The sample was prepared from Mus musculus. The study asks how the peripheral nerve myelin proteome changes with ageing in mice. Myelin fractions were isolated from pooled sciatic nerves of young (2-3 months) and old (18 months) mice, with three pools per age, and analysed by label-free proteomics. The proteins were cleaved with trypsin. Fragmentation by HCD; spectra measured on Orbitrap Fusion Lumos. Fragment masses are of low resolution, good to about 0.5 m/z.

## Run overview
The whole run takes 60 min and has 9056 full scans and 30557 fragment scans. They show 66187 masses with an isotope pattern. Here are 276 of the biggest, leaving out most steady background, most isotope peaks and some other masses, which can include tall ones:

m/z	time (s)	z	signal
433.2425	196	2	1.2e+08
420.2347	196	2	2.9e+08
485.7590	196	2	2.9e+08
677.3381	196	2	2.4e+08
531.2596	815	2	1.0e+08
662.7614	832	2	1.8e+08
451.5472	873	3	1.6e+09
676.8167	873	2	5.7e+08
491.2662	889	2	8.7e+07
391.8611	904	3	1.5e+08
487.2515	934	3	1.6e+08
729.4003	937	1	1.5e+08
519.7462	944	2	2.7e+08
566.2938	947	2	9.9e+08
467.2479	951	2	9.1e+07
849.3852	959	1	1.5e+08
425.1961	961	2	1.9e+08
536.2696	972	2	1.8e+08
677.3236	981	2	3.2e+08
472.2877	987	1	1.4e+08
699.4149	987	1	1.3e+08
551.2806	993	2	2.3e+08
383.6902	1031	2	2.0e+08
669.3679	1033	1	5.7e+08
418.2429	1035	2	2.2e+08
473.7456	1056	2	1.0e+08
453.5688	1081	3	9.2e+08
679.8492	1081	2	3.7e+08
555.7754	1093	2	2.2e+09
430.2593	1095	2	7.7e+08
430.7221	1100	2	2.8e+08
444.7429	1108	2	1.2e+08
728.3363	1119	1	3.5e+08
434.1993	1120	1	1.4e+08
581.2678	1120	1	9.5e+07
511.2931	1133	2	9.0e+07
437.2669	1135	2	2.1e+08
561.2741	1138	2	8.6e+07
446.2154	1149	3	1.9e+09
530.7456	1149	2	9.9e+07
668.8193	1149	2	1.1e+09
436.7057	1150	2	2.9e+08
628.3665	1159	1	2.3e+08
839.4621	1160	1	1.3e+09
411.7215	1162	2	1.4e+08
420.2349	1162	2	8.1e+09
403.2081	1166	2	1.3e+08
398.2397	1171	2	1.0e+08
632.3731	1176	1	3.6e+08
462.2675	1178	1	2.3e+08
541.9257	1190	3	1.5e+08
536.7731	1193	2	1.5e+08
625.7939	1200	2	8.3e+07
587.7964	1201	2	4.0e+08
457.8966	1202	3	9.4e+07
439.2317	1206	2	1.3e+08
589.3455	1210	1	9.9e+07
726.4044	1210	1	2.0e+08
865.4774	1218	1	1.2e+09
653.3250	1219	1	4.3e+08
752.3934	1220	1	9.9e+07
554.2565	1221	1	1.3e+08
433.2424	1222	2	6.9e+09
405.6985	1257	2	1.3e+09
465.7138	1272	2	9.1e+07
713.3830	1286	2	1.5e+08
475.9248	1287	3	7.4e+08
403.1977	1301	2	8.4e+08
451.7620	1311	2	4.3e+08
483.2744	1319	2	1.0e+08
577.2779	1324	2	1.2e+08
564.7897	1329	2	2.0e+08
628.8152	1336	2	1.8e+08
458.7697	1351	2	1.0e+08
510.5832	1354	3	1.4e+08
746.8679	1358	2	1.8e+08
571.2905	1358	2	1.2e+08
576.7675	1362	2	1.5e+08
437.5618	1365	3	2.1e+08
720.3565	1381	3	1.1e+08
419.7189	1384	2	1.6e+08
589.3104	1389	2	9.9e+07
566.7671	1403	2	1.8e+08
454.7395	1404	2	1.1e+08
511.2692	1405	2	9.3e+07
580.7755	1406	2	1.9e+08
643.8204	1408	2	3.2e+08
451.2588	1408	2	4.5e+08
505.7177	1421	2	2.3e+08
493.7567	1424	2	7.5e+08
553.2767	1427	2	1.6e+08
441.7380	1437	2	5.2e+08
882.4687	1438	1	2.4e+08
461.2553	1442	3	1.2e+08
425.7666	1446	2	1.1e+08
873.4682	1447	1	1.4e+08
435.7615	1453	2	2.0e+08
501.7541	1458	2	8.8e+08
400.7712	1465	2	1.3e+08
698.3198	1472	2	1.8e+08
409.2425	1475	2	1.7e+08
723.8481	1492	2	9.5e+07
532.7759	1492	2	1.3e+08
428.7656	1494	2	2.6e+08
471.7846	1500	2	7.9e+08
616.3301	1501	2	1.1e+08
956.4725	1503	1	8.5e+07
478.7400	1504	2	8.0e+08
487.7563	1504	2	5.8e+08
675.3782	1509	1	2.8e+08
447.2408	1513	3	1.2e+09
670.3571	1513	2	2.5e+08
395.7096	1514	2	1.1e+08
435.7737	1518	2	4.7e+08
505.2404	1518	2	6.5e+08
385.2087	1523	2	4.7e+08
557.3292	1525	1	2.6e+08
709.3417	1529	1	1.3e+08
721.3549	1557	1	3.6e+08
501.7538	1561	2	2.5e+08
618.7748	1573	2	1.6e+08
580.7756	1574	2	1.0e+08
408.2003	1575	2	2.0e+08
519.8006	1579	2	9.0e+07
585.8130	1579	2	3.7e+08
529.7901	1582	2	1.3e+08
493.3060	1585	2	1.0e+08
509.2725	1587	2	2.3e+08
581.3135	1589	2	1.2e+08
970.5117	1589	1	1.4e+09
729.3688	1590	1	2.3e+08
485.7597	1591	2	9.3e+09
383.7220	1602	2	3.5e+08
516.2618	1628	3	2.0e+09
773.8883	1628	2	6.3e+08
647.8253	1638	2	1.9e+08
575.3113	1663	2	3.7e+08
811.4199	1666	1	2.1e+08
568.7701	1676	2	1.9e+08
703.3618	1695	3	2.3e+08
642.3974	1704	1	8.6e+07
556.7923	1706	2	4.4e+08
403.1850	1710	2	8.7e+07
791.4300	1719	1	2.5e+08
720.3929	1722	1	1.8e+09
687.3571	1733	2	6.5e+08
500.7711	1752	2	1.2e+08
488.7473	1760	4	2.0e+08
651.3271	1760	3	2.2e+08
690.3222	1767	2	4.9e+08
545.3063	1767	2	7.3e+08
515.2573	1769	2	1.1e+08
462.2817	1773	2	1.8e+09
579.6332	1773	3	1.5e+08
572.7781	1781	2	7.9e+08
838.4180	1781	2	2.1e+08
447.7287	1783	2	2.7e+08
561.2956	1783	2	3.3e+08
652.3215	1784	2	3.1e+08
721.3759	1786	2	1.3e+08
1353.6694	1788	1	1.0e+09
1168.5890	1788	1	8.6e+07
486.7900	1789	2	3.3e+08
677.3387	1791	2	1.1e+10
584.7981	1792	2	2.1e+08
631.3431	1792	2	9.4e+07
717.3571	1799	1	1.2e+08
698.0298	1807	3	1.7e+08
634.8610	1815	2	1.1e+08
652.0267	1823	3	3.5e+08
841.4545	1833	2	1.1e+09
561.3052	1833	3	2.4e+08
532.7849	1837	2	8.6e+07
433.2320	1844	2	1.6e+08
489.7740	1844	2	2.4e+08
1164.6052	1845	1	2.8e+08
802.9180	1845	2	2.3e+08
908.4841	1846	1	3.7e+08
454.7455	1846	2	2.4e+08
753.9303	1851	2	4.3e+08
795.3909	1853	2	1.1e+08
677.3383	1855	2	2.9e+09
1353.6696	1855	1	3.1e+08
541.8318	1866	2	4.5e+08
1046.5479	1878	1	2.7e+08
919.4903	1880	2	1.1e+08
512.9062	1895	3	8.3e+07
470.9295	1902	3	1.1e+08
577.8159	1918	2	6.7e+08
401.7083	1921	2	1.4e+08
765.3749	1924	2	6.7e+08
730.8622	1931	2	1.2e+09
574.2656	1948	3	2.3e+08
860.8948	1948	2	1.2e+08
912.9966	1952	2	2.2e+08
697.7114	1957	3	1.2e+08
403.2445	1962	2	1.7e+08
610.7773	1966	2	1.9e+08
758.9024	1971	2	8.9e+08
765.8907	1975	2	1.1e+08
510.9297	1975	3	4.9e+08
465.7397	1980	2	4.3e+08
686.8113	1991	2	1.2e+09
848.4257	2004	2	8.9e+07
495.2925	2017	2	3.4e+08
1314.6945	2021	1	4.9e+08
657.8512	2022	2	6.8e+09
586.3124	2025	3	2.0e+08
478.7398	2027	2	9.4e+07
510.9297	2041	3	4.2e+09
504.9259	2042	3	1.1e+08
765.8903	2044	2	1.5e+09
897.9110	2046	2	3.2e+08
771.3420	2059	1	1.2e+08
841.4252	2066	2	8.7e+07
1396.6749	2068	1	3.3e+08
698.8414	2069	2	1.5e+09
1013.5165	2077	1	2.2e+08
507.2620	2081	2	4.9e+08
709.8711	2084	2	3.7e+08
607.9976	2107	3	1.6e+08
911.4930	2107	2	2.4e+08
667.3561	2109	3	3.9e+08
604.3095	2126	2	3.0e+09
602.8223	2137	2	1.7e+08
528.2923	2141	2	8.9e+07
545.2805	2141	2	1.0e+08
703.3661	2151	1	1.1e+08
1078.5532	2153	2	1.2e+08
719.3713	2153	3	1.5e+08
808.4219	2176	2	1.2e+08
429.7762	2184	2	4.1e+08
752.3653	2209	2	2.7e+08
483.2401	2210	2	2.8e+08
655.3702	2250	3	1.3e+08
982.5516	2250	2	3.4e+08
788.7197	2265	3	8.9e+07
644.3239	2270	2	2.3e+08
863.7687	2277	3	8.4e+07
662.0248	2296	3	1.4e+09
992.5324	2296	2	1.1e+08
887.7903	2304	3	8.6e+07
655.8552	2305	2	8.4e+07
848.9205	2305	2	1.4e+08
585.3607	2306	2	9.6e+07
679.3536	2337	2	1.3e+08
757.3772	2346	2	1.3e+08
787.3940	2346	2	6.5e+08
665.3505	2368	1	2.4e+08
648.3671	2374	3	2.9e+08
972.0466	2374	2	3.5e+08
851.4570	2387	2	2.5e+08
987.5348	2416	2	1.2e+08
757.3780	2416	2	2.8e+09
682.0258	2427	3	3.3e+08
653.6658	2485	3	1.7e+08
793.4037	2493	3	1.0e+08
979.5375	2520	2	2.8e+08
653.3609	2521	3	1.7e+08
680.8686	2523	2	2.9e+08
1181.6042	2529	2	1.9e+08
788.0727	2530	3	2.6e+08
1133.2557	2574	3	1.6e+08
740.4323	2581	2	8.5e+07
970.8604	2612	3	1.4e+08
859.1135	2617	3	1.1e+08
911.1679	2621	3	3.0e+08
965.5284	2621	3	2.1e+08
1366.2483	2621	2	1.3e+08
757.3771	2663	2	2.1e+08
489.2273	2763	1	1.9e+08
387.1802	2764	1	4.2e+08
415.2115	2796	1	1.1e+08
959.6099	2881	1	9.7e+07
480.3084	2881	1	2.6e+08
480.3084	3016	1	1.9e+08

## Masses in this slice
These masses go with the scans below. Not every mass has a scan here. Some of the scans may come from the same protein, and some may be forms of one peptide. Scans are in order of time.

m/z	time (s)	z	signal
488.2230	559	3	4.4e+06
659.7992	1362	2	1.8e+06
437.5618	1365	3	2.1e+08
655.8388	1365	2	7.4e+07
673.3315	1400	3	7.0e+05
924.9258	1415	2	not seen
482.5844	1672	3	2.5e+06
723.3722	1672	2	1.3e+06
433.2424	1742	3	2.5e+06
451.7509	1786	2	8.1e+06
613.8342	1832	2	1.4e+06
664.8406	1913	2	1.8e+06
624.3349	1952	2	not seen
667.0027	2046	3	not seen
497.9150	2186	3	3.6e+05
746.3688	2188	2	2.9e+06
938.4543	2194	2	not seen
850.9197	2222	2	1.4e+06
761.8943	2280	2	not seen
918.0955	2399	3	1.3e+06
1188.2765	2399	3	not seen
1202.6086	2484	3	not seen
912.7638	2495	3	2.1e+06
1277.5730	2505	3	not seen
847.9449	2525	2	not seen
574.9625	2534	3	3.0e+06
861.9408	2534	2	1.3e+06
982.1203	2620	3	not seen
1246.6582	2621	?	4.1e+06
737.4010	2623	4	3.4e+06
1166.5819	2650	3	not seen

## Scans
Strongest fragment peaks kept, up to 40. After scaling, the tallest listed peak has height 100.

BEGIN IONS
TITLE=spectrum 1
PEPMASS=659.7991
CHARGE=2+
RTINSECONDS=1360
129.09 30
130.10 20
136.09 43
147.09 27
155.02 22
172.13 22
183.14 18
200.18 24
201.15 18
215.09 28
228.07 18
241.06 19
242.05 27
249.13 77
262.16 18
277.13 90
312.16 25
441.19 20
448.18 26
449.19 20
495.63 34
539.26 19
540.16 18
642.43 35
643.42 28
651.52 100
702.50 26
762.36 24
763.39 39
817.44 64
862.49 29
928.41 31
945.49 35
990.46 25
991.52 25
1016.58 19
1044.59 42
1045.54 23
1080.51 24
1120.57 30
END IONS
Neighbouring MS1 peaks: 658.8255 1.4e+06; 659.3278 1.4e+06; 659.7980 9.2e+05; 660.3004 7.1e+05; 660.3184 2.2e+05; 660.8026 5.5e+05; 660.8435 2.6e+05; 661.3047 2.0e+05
Best match: QAEEVNAEWDK - 99%
Protein: Dystrophin (Dmd, P11531)
Fragment annotation: 129.09 y1-H2O, 147.09 y1, 172.13 a2, 183.14 b2-NH3, 200.18 b2, 262.16 y2, 312.16 b3-NH3, 441.19 b4-NH3, 448.18 y3, 495.63 y8++, 539.26 b5-H2O, 762.36 y6, 990.46 y8

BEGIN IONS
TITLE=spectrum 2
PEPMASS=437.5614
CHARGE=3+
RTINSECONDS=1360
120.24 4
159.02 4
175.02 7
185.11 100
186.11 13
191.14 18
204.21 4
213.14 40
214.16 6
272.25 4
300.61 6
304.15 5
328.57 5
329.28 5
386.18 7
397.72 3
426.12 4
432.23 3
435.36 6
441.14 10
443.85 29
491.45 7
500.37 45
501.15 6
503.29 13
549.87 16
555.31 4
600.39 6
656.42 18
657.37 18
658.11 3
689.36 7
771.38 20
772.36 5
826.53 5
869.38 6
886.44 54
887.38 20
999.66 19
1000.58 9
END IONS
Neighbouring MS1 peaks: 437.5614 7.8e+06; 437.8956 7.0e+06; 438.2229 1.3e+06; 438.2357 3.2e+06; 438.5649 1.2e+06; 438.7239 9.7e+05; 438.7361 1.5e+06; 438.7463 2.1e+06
Best match: VLVLDDTNHER - 99%
Protein: 2',3'-cyclic-nucleotide 3'-phosphodiesterase (Cnp, P16330)
Fragment annotation: 175.02 y1, 185.11 a2, 213.14 b2, 304.15 y2, 386.18 y6++, 441.14 y3, 443.85 y7++, 491.45 y8-H2O++, 500.37 y8++, 549.87 y9++, 555.31 y4, 656.42 y5, 771.38 y6, 772.36 y6 iso1, 869.38 y7-NH3, 886.44 y7, 887.38 y7 iso1, 999.66 y8, 1000.58 y8 iso1

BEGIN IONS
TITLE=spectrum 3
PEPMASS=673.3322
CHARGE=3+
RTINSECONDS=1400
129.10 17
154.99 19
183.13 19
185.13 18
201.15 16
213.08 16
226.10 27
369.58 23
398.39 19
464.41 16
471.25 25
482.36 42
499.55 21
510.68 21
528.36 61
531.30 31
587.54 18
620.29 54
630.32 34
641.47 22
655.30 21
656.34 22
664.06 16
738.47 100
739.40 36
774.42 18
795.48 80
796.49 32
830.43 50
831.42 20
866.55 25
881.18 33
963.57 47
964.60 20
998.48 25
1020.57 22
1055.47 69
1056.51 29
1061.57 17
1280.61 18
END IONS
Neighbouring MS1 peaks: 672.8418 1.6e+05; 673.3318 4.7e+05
Best match: unidentified

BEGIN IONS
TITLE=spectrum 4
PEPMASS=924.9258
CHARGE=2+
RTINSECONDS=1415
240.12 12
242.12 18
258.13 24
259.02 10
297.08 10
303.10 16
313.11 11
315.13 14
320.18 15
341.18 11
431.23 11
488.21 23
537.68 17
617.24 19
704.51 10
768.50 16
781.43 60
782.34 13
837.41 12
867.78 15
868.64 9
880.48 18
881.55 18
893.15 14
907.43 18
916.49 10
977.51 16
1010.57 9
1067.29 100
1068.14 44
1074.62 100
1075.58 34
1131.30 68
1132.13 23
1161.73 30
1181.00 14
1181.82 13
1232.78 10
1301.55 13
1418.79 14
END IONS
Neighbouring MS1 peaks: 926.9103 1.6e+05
Best match: [Acetyl]-MEQGEASPPVPAEHEAK - 99%
Protein: Rho guanine nucleotide exchange factor 10 (Arhgef10, Q8C033)
Fragment annotation: 303.10 b2, 431.23 b3, 488.21 b4, 617.24 b5, 781.43 y7, 782.34 y7 iso1, 880.48 y8, 977.51 y9, 1074.62 y10, 1075.58 y10 iso1, 1161.73 y11, 1232.78 y12, 1418.79 y14

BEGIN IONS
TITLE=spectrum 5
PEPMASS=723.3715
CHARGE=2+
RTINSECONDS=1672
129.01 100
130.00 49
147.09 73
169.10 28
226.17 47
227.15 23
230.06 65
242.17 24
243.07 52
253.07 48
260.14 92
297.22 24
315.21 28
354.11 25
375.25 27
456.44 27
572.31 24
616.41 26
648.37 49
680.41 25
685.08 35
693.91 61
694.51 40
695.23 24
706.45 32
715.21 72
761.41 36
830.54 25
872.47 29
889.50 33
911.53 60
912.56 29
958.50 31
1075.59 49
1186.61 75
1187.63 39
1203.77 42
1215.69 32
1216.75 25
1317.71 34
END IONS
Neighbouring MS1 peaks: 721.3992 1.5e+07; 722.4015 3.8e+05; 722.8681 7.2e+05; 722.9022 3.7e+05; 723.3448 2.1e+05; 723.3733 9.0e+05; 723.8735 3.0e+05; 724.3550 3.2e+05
Best match: KNQWQLSADDLK - 99%
Protein: 2',3'-cyclic-nucleotide 3'-phosphodiesterase (Cnp, P16330)
Fragment annotation: 147.09 y1, 226.17 b2-NH3, 242.17 y2-H2O, 243.07 b2, 260.14 y2, 354.11 b3-NH3, 375.25 y3, 648.37 y6, 715.21 p-NH3++, 761.41 y7, 872.47 y8-NH3, 889.50 y8, 1075.59 y9, 1186.61 b10, 1187.63 b10 iso1, 1203.77 y10, 1317.71 y11

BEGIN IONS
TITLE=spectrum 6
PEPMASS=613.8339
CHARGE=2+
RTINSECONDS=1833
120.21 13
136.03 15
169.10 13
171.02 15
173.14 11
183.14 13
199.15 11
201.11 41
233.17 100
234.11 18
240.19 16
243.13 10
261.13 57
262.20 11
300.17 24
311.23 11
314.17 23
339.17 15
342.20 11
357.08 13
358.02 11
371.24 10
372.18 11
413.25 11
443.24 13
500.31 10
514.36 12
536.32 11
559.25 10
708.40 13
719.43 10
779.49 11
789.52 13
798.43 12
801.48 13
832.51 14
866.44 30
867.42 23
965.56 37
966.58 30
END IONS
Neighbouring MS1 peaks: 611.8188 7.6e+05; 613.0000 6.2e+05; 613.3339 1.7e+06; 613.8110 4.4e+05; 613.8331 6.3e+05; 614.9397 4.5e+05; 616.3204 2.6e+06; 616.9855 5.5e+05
Best match: FIVSATAFQNK selected as M+1 - 99%
Protein: Rho guanine nucleotide exchange factor 10 (Arhgef10, Q8C033)
Fragment annotation: 233.17 a2, 243.13 b2-H2O or y2-H2O, 261.13 y2 or b2, 342.20 b3-H2O, 371.24 y3-H2O, 372.18 y3-NH3, 500.31 b5-H2O, 536.32 y4, 708.40 y6, 779.49 y7, 866.44 y8, 965.56 y9

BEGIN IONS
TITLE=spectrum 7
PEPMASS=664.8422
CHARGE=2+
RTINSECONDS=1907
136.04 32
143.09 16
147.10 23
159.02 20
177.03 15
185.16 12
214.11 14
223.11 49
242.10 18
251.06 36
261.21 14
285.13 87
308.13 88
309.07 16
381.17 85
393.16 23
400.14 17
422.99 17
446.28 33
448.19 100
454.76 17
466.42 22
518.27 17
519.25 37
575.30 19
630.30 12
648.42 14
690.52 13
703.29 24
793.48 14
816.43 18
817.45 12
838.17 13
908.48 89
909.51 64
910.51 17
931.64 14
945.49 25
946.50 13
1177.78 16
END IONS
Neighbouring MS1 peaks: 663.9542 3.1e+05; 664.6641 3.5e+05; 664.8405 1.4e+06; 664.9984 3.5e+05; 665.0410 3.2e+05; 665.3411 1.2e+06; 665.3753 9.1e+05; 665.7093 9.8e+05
Best match: SYGIPYIETSAK - 60%; none of these - 40%
Protein: GTPase HRas (Hras, Q61411), if the peptide is right
Fragment annotation: 136.04 Y immonium, 147.10 y1, 223.11 a2, 251.06 b2, 308.13 b3, 393.16 a4, 454.76 y8++, 518.27 b5, 630.30 y6-H2O, 648.42 y6, 793.48 y7-H2O, 908.48 y8, 909.51 y8 iso1

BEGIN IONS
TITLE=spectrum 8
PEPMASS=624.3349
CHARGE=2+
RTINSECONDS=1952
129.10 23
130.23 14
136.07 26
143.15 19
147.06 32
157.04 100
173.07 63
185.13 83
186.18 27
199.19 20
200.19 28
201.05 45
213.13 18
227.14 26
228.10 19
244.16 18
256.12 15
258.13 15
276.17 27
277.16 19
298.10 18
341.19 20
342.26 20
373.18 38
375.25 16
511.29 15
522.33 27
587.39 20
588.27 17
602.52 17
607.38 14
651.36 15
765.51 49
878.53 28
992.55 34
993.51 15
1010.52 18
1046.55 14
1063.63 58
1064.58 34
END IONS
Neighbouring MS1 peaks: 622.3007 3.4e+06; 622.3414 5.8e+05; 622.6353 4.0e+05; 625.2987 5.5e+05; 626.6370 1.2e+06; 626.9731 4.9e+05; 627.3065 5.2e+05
Best match: ALANLNEFVEK - 99%
Protein: Protein tyrosine phosphatase domain-containing protein 1 (Ptpdc1, Q6NZK8)
Fragment annotation: 129.10 y1-H2O, 147.06 y1, 157.04 a2, 185.13 b2, 256.12 b3, 258.13 y2-H2O, 276.17 y2, 342.26 a4, 375.25 y3, 522.33 y4, 651.36 y5, 765.51 y6, 878.53 y7, 992.55 y8, 993.51 y8 iso1, 1046.55 y9-NH3, 1063.63 y9, 1064.58 y9 iso1

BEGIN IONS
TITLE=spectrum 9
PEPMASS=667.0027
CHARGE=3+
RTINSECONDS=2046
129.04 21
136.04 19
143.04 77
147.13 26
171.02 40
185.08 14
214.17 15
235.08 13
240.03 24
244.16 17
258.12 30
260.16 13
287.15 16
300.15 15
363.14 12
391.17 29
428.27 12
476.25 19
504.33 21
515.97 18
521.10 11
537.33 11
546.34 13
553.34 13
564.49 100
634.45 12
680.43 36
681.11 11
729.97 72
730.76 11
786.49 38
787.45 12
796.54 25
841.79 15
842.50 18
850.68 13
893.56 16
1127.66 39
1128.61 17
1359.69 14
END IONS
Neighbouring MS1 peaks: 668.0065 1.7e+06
Best match: GLEQIVCEPHNEINYLK - 99%
Protein: Integrin alpha-6 (Itga6, Q61739)
Fragment annotation: 129.04 y1-H2O, 136.04 Y immonium, 143.04 a2, 147.13 y1, 171.02 b2, 260.16 y2, 300.15 b3, 428.27 b4, 476.25 b9-H2O++, 515.97 y8++, 537.33 y4, 564.49 y9++, 680.43 y11++, 729.97 y12++, 786.49 y13++, 850.68 y14++, 893.56 y7, 1127.66 y9, 1128.61 y9 iso1, 1359.69 y11

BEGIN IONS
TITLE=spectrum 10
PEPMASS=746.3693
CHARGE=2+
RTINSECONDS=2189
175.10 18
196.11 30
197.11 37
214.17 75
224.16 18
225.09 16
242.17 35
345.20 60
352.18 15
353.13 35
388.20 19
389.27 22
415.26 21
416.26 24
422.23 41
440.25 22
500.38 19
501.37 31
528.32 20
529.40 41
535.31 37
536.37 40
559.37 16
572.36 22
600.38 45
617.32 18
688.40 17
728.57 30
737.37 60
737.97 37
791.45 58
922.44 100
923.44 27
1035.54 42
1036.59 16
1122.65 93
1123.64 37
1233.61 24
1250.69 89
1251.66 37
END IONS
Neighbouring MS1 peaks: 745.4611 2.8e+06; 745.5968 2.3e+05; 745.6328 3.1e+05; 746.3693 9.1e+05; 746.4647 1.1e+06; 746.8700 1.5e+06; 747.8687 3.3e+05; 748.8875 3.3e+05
Best match: QIQSLMCEVDGLR - 99%
Protein: a variant or close relative of Peripherin (Prph, P15331)
Fragment annotation: 175.10 y1, 214.17 a2, 224.16 b2-H2O, 242.17 b2, 345.20 y3, 352.18 b3-H2O, 353.13 b3-NH3, 440.25 b4-NH3, 559.37 y5, 688.40 y6, 737.37 p-H2O++, 791.45 y7, 922.44 y8, 923.44 y8 iso1, 1035.54 y9, 1036.59 y9 iso1, 1122.65 y10, 1123.64 y10 iso1, 1233.61 y11-NH3, 1250.69 y11, 1251.66 y11 iso1

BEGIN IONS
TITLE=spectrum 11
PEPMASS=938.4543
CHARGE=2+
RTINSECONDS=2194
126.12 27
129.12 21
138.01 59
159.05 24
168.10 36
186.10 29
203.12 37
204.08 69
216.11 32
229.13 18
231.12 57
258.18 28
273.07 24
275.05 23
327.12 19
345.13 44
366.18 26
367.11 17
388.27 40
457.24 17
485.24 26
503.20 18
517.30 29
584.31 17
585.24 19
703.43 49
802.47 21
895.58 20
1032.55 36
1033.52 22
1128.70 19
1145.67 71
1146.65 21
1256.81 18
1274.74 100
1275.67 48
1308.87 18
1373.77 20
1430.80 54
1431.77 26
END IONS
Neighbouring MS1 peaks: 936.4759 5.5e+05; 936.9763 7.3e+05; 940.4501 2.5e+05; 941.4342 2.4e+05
Best match: TENTGVELDDVWELQK - 99%
Protein: Spectrin alpha chain, erythrocytic 1 (Spta1, P08032)
Fragment annotation: 129.12 y1-H2O, 159.05 W immonium, 203.12 a2, 231.12 b2, 258.18 y2-NH3, 275.05 y2, 327.12 b3-H2O, 345.13 b3, 388.27 y3, 485.24 b5-H2O, 503.20 b5, 517.30 y4, 584.31 b6-H2O, 585.24 b6-NH3, 703.43 y5, 802.47 y6, 1032.55 y8, 1033.52 y8 iso1, 1145.67 y9, 1146.65 y9 iso1, 1274.74 y10, 1275.67 y10 iso1, 1373.77 y11, 1430.80 y12, 1431.77 y12 iso1

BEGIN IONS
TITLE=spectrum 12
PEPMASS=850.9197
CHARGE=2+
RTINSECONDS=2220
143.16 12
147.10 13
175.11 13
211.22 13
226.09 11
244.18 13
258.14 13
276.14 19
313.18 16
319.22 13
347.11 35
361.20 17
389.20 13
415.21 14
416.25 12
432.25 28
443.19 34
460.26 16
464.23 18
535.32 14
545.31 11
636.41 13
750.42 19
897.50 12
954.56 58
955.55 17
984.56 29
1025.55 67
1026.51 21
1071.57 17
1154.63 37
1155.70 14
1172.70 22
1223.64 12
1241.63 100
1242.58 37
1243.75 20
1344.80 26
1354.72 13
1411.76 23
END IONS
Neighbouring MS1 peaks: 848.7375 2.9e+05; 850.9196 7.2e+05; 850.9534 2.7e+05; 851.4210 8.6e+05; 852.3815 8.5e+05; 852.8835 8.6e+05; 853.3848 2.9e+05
Best match: AAFGLSEAGFNTACLTK - 99%
Protein: Succinate dehydrogenase [ubiquinone] flavoprotein subunit, mitochondrial (Sdha, Q8K2B3)
Fragment annotation: 143.16 b2, 147.10 y1, 319.22 a4, 347.11 b4, 361.20 y3, 432.25 a5, 460.26 b5, 464.23 y4, 535.32 y5, 636.41 y6, 750.42 y7, 897.50 y8, 954.56 y9, 955.55 y9 iso1, 1025.55 y10, 1026.51 y10 iso1, 1154.63 y11, 1155.70 y11 iso1, 1223.64 y12-H2O, 1241.63 y12, 1242.58 y12 iso1, 1354.72 y13, 1411.76 y14

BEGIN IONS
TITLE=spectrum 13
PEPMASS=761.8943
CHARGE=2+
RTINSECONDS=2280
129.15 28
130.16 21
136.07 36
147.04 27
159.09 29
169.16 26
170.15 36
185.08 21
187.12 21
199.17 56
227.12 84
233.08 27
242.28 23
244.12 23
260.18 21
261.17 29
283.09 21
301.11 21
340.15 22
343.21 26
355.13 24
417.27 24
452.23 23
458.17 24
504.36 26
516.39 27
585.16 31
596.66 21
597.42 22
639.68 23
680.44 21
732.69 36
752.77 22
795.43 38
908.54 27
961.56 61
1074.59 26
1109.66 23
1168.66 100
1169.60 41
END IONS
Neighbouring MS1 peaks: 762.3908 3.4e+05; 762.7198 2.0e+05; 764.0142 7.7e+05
Best match: QDLGWKWVHEPK - 40%; none of these - 60%
Protein: Transforming growth factor beta-3 proprotein (Tgfb3, P17125), if the peptide is right
Fragment annotation: 129.15 y1-H2O, 147.04 y1, 159.09 W immonium, 227.12 b2-NH3 or y2-NH3, 244.12 b2 or y2, 340.15 b3-NH3, 355.13 y3-H2O, 752.77 p-H2O++, 795.43 y6, 1109.66 y8

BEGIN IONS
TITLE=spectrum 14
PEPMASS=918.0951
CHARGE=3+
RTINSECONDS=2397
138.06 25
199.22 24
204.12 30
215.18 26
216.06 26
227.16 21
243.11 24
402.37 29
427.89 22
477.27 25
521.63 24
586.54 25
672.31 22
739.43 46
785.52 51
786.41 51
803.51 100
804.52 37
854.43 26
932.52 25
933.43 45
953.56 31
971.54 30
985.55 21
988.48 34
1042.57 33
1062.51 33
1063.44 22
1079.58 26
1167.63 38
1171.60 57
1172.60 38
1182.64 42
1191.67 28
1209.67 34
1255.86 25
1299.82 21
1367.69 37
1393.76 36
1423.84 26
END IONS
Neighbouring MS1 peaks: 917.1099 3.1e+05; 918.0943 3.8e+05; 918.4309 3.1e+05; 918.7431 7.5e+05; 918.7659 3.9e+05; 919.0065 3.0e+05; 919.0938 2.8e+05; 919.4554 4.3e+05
Best match: no reliable match

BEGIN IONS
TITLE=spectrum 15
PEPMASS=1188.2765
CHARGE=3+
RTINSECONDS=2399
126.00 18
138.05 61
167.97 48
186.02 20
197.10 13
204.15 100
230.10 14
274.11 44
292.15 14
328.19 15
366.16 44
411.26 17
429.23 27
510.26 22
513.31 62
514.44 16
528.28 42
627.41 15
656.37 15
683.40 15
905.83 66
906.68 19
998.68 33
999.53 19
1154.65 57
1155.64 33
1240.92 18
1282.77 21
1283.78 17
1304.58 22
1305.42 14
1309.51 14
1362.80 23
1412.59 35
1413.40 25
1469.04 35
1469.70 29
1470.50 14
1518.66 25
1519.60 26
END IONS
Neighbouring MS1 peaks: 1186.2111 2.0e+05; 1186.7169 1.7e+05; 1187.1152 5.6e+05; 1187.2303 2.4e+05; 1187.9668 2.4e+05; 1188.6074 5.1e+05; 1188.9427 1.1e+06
Best match: TAGAQVVLTDQELQLWPSDLDKPSASEGLPPGSR - 90%
Protein: 2',3'-cyclic-nucleotide 3'-phosphodiesterase (Cnp, P16330)
Fragment annotation: 230.10 b3, 411.26 b5-H2O, 429.23 b5, 510.26 b6-H2O, 513.31 y5, 514.44 y5 iso1, 528.28 b6, 627.41 b7, 683.40 y7, 905.83 y18++, 998.68 y19++, 1154.65 y12, 1155.64 y12 iso1, 1282.77 y13, 1283.78 y13 iso1, 1304.58 y24++, 1412.59 y26++, 1469.04 y27++, 1469.70 b28++, 1518.66 y28++

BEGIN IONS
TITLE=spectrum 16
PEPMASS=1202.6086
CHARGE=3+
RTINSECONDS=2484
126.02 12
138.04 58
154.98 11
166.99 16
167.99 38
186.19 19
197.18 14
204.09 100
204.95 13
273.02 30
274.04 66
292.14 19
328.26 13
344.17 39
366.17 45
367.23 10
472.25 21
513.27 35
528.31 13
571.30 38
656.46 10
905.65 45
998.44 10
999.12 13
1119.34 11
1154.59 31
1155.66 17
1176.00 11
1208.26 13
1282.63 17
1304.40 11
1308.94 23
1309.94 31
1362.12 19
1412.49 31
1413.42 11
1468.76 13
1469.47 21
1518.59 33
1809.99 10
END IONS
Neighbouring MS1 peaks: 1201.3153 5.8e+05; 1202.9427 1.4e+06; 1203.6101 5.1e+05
Best match: [Carbamyl]-TAGAQVVLTDQELQLWPSDLDKPSASEGLPPGSR - 40%; none of these - 60%
Protein: 2',3'-cyclic-nucleotide 3'-phosphodiesterase (Cnp, P16330), if the peptide is right
Fragment annotation: 273.02 b3, 344.17 b4, 472.25 b5, 513.27 y5, 571.30 b6, 905.65 y18++, 998.44 y19++, 1119.34 y21++, 1154.59 y12, 1155.66 y12 iso1, 1176.00 y22++, 1282.63 y13, 1304.40 y24++, 1309.94 b24-H2O++, 1362.12 y25++, 1412.49 y26++, 1468.76 y27++, 1518.59 y28++, 1809.99 y18

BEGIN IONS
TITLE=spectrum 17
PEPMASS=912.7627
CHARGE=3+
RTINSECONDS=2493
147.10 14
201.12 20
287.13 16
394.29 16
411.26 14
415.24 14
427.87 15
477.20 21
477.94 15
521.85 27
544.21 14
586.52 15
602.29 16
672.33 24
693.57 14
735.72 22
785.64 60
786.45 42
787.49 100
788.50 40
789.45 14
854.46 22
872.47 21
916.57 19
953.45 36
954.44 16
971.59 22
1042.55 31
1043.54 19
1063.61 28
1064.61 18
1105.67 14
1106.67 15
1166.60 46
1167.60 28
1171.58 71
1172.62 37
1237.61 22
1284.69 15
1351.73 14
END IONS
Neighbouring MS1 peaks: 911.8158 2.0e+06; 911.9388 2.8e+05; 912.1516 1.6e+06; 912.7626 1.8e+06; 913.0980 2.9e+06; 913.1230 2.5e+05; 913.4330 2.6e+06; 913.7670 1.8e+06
Best match: [Carbamyl]-AYHEQLSVAEITNACFEPANQMVK - 70%; none of these - 30%
Protein: Tubulin alpha-1A chain (Tuba1a, P68369) (or a close relative), if the peptide is right
Fragment annotation: 147.10 y1, 394.29 y7++, 415.24 b3, 521.85 b9++, 544.21 b4, 586.52 b10++, 602.29 y5-NH3, 672.33 b5, 693.57 b12++, 785.64 b14++ or b6, 787.49 y7, 788.50 y7 iso1, 854.46 b7-H2O, 872.47 b7, 916.57 y8, 953.45 b8-H2O, 954.44 b8-H2O iso1, 971.59 b8, 1042.55 b9, 1043.54 b9 iso1, 1063.61 y9, 1064.61 y9 iso1, 1166.60 y10, 1167.60 y10 iso1, 1171.58 b10, 1172.62 b10 iso1, 1237.61 y11, 1284.69 b11, 1351.73 y12

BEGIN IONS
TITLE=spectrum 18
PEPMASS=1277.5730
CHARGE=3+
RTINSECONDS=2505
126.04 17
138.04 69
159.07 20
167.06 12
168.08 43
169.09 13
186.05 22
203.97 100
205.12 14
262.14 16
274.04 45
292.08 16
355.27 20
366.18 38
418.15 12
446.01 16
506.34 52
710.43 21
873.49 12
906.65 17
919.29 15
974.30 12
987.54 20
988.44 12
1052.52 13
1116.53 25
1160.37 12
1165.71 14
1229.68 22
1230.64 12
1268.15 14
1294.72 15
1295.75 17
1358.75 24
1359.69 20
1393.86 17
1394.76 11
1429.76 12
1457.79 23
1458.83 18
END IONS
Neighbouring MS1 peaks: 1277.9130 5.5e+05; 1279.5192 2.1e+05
Best match: GSDWLGDQDAIHYMTEQAPASVVELENYGM[Oxidation]PFSR selected as M+1 - 75%; GSDWLGDQDAIHYMTEQ[Deamidated]APASVVELENYGM[Oxidation]PFSR - 10%; none of these - 15%
Protein: Succinate dehydrogenase [ubiquinone] flavoprotein subunit, mitochondrial (Sdha, Q8K2B3)
Fragment annotation for the first candidate: 159.07 W immonium, 262.14 y2, 366.18 b7++, 506.34 y4, 710.43 y6, 873.49 y7, 906.65 y16++, 987.54 y8, 988.44 y8 iso1, 1116.53 y9, 1229.68 y10, 1230.64 y10 iso1, 1268.15 y22++, 1295.75 b12, 1358.75 y11, 1359.69 y11 iso1, 1457.79 y12, 1458.83 y12 iso1

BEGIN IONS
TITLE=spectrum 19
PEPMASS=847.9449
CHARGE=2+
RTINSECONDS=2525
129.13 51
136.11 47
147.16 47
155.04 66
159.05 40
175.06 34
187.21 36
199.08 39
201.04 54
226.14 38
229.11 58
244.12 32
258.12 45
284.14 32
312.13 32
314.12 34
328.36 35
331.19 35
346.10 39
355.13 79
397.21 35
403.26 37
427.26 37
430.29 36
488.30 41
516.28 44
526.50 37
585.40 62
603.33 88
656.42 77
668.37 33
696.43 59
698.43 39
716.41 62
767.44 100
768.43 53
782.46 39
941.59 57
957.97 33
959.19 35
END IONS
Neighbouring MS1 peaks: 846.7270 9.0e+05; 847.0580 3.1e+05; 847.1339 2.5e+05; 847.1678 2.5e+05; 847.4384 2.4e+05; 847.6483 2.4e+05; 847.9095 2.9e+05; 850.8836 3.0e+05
Best match: DIRVLVLDDTNHER - 90%
Protein: 2',3'-cyclic-nucleotide 3'-phosphodiesterase (Cnp, P16330)
Fragment annotation: 175.06 y1, 201.04 a2, 229.11 b2, 656.42 y5, 696.43 b6

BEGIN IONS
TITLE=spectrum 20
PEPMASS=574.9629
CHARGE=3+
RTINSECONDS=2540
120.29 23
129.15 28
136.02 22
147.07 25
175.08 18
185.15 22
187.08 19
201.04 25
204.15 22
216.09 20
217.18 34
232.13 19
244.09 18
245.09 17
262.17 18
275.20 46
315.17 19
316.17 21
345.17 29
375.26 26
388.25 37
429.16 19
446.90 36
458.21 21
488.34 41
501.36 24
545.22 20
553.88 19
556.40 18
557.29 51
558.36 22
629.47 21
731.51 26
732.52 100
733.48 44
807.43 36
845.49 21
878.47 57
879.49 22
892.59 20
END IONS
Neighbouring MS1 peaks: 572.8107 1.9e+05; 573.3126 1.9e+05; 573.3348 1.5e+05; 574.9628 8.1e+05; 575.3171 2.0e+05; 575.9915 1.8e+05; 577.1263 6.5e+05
Best match: SKEEAFDAICQLIAGK - 99%
Protein: Tubulin polymerization-promoting protein family member 3 (Tppp3, Q9CRB6)
Fragment annotation: 129.15 y1-H2O, 147.07 y1, 187.08 y2-NH3, 204.15 y2, 216.09 b2, 275.20 y3, 345.17 b3, 388.25 y4, 501.36 y5, 545.22 b5, 629.47 y6, 732.52 y7, 733.48 y7 iso1, 807.43 b7, 845.49 y8, 878.47 b8, 879.49 b8 iso1

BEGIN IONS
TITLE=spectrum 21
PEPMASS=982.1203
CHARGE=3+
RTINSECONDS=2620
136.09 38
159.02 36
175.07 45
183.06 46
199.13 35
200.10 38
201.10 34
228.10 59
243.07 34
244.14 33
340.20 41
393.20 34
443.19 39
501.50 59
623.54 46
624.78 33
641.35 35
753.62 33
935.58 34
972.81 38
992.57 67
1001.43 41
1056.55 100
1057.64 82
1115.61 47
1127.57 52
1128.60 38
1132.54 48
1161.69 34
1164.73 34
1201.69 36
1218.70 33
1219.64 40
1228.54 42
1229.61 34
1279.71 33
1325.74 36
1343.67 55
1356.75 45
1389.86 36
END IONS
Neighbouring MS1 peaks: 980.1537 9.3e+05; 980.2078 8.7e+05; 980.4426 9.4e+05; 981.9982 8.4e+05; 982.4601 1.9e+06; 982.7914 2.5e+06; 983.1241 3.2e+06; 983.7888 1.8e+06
Best match: QVEVDAQQCMLEILDTAGTEQFTAM[Oxidation]R selected as M+1 - 75%; QVEVDAQ[Deamidated]QCMLEILDTAGTEQFTAM[Oxidation]R - 5%; QVEVDAQQ[Deamidated]CMLEILDTAGTEQFTAM[Oxidation]R - 5%
The extra dalton could be deamidation or an isotope peak.
Protein: Ras-related protein Rap-1b (Rap1b, Q99JI6)
Fragment annotation for the first candidate: 175.07 y1, 200.10 a2, 228.10 b2, 340.20 b3-NH3, 393.20 y3, 641.35 y5, 935.58 b17-H2O++, 972.81 b18++, 1001.43 b9, 1056.55 y9, 1057.64 y9 iso1, 1127.57 y10, 1128.60 y10 iso1, 1132.54 b10, 1228.54 y11, 1229.61 y11 iso1, 1343.67 y12

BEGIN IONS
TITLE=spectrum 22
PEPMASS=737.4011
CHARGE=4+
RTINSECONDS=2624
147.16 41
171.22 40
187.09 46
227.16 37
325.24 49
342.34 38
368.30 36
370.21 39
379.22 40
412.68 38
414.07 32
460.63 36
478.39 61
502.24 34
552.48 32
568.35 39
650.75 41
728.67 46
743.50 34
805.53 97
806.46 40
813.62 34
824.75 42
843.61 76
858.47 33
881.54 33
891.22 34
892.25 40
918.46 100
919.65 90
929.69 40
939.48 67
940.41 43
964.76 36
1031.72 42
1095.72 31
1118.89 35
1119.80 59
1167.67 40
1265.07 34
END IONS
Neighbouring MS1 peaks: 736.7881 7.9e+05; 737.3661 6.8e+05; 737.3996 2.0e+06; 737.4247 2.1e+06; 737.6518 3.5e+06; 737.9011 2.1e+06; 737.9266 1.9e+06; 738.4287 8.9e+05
Best match: AHVTLGCAADVQPVQTGLDLLDILQQVK selected as M+1 - 90%
Protein: 2',3'-cyclic-nucleotide 3'-phosphodiesterase (Cnp, P16330)
Fragment annotation: 147.16 y1, 502.24 y4, 728.67 y6, 843.61 y7, 881.54 b18++

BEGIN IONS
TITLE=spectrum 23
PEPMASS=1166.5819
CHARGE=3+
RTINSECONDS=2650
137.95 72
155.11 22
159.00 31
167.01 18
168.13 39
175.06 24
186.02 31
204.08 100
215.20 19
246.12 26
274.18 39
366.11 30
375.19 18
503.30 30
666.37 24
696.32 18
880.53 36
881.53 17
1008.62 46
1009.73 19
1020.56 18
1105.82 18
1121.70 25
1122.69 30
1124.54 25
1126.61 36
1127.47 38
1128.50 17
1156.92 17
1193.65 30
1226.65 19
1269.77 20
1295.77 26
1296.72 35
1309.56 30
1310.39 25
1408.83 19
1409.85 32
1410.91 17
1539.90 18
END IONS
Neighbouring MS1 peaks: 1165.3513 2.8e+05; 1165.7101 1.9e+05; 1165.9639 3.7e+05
Best match: GMVWNTDLVETLELQNLMLCALQTIYGAEAR selected as M+2 - 65%; GMVWN[Deamidated]TDLVETLELQNLMLCALQTIYGAEAR selected as M+1 - 10%; GMVWNTDLVETLELQN[Deamidated]LMLCALQTIYGAEAR selected as M+1 - 10%; none of these - 15%
The extra dalton could be deamidation or an isotope peak.
Protein: Succinate dehydrogenase [ubiquinone] flavoprotein subunit, mitochondrial (Sdha, Q8K2B3)
Fragment annotation for the first candidate: 159.00 W immonium, 175.06 y1, 246.12 y2, 375.19 y3, 503.30 y5, 666.37 y6, 880.53 y8, 881.53 y8 iso1, 1008.62 y9, 1009.73 y9 iso1, 1121.70 y10, 1295.77 y12, 1408.83 y13, 1539.90 y14

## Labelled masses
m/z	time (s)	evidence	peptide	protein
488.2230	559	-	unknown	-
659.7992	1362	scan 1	QAEEVNAEWDK	Dmd
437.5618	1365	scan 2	VLVLDDTNHER	Cnp
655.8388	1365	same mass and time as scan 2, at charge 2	VLVLDDTNHER	Cnp
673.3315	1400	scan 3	unknown	-
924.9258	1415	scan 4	[Acetyl]-MEQGEASPPVPAEHEAK	Arhgef10
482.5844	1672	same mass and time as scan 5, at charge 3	KNQWQLSADDLK	Cnp
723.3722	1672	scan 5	KNQWQLSADDLK	Cnp
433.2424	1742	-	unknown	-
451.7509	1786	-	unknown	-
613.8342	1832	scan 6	FIVSATAFQNK selected as M+1	Arhgef10
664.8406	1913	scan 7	SYGIPYIETSAK (uncertain)	Hras, if the peptide is right
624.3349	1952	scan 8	ALANLNEFVEK	Ptpdc1
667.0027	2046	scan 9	GLEQIVCEPHNEINYLK	Itga6
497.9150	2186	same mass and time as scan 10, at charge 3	QIQSLMCEVDGLR	a variant or close relative of Prph
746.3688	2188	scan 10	QIQSLMCEVDGLR	a variant or close relative of Prph
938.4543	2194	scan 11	TENTGVELDDVWELQK	Spta1
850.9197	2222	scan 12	AAFGLSEAGFNTACLTK	Sdha
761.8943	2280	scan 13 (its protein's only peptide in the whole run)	QDLGWKWVHEPK (only a guess)	Tgfb3, if the peptide is right (rests on one peptide)
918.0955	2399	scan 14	unknown	-
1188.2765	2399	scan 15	TAGAQVVLTDQELQLWPSDLDKPSASEGLPPGSR	Cnp
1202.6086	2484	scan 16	[Carbamyl]-TAGAQVVLTDQELQLWPSDLDKPSASEGLPPGSR (only a guess)	Cnp, if the peptide is right
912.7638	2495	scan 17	[Carbamyl]-AYHEQLSVAEITNACFEPANQMVK (uncertain)	Tuba1a (or a close relative), if the peptide is right
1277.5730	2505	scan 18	GSDWLGDQDAIHYMTEQAPASVVELENYGM[Oxidation]PFSR selected as M+1 (modification uncertain)	Sdha
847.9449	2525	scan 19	DIRVLVLDDTNHER	Cnp
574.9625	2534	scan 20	SKEEAFDAICQLIAGK	Tppp3
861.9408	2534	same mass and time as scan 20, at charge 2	SKEEAFDAICQLIAGK	Tppp3
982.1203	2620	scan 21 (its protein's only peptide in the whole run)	QVEVDAQQCMLEILDTAGTEQFTAM[Oxidation]R selected as M+1 (uncertain)	Rap1b (rests on one peptide)
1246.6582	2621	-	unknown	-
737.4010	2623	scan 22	AHVTLGCAADVQPVQTGLDLLDILQQVK selected as M+1	Cnp
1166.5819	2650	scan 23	GMVWNTDLVETLELQNLMLCALQTIYGAEAR selected as M+2 (uncertain)	Sdha

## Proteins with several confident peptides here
- Scans 2, 5, 15, 19 and 22: 5 peptides of 2',3'-cyclic-nucleotide 3'-phosphodiesterase (Cnp, P16330). These scans cover residues 114-127, 163-174 and 294-355 of its 420 residues. Scan 16 may belong here too.
- Scans 4 and 6: 2 peptides of Rho guanine nucleotide exchange factor 10 (Arhgef10, Q8C033). These scans cover residues 1-17 and 1191-1201 of its 1345 residues.
- Scans 12, 18 and 23: 3 peptides of Succinate dehydrogenase [ubiquinone] flavoprotein subunit, mitochondrial (Sdha, Q8K2B3). These scans cover residues 76-92, 129-162 and 555-585 of its 664 residues.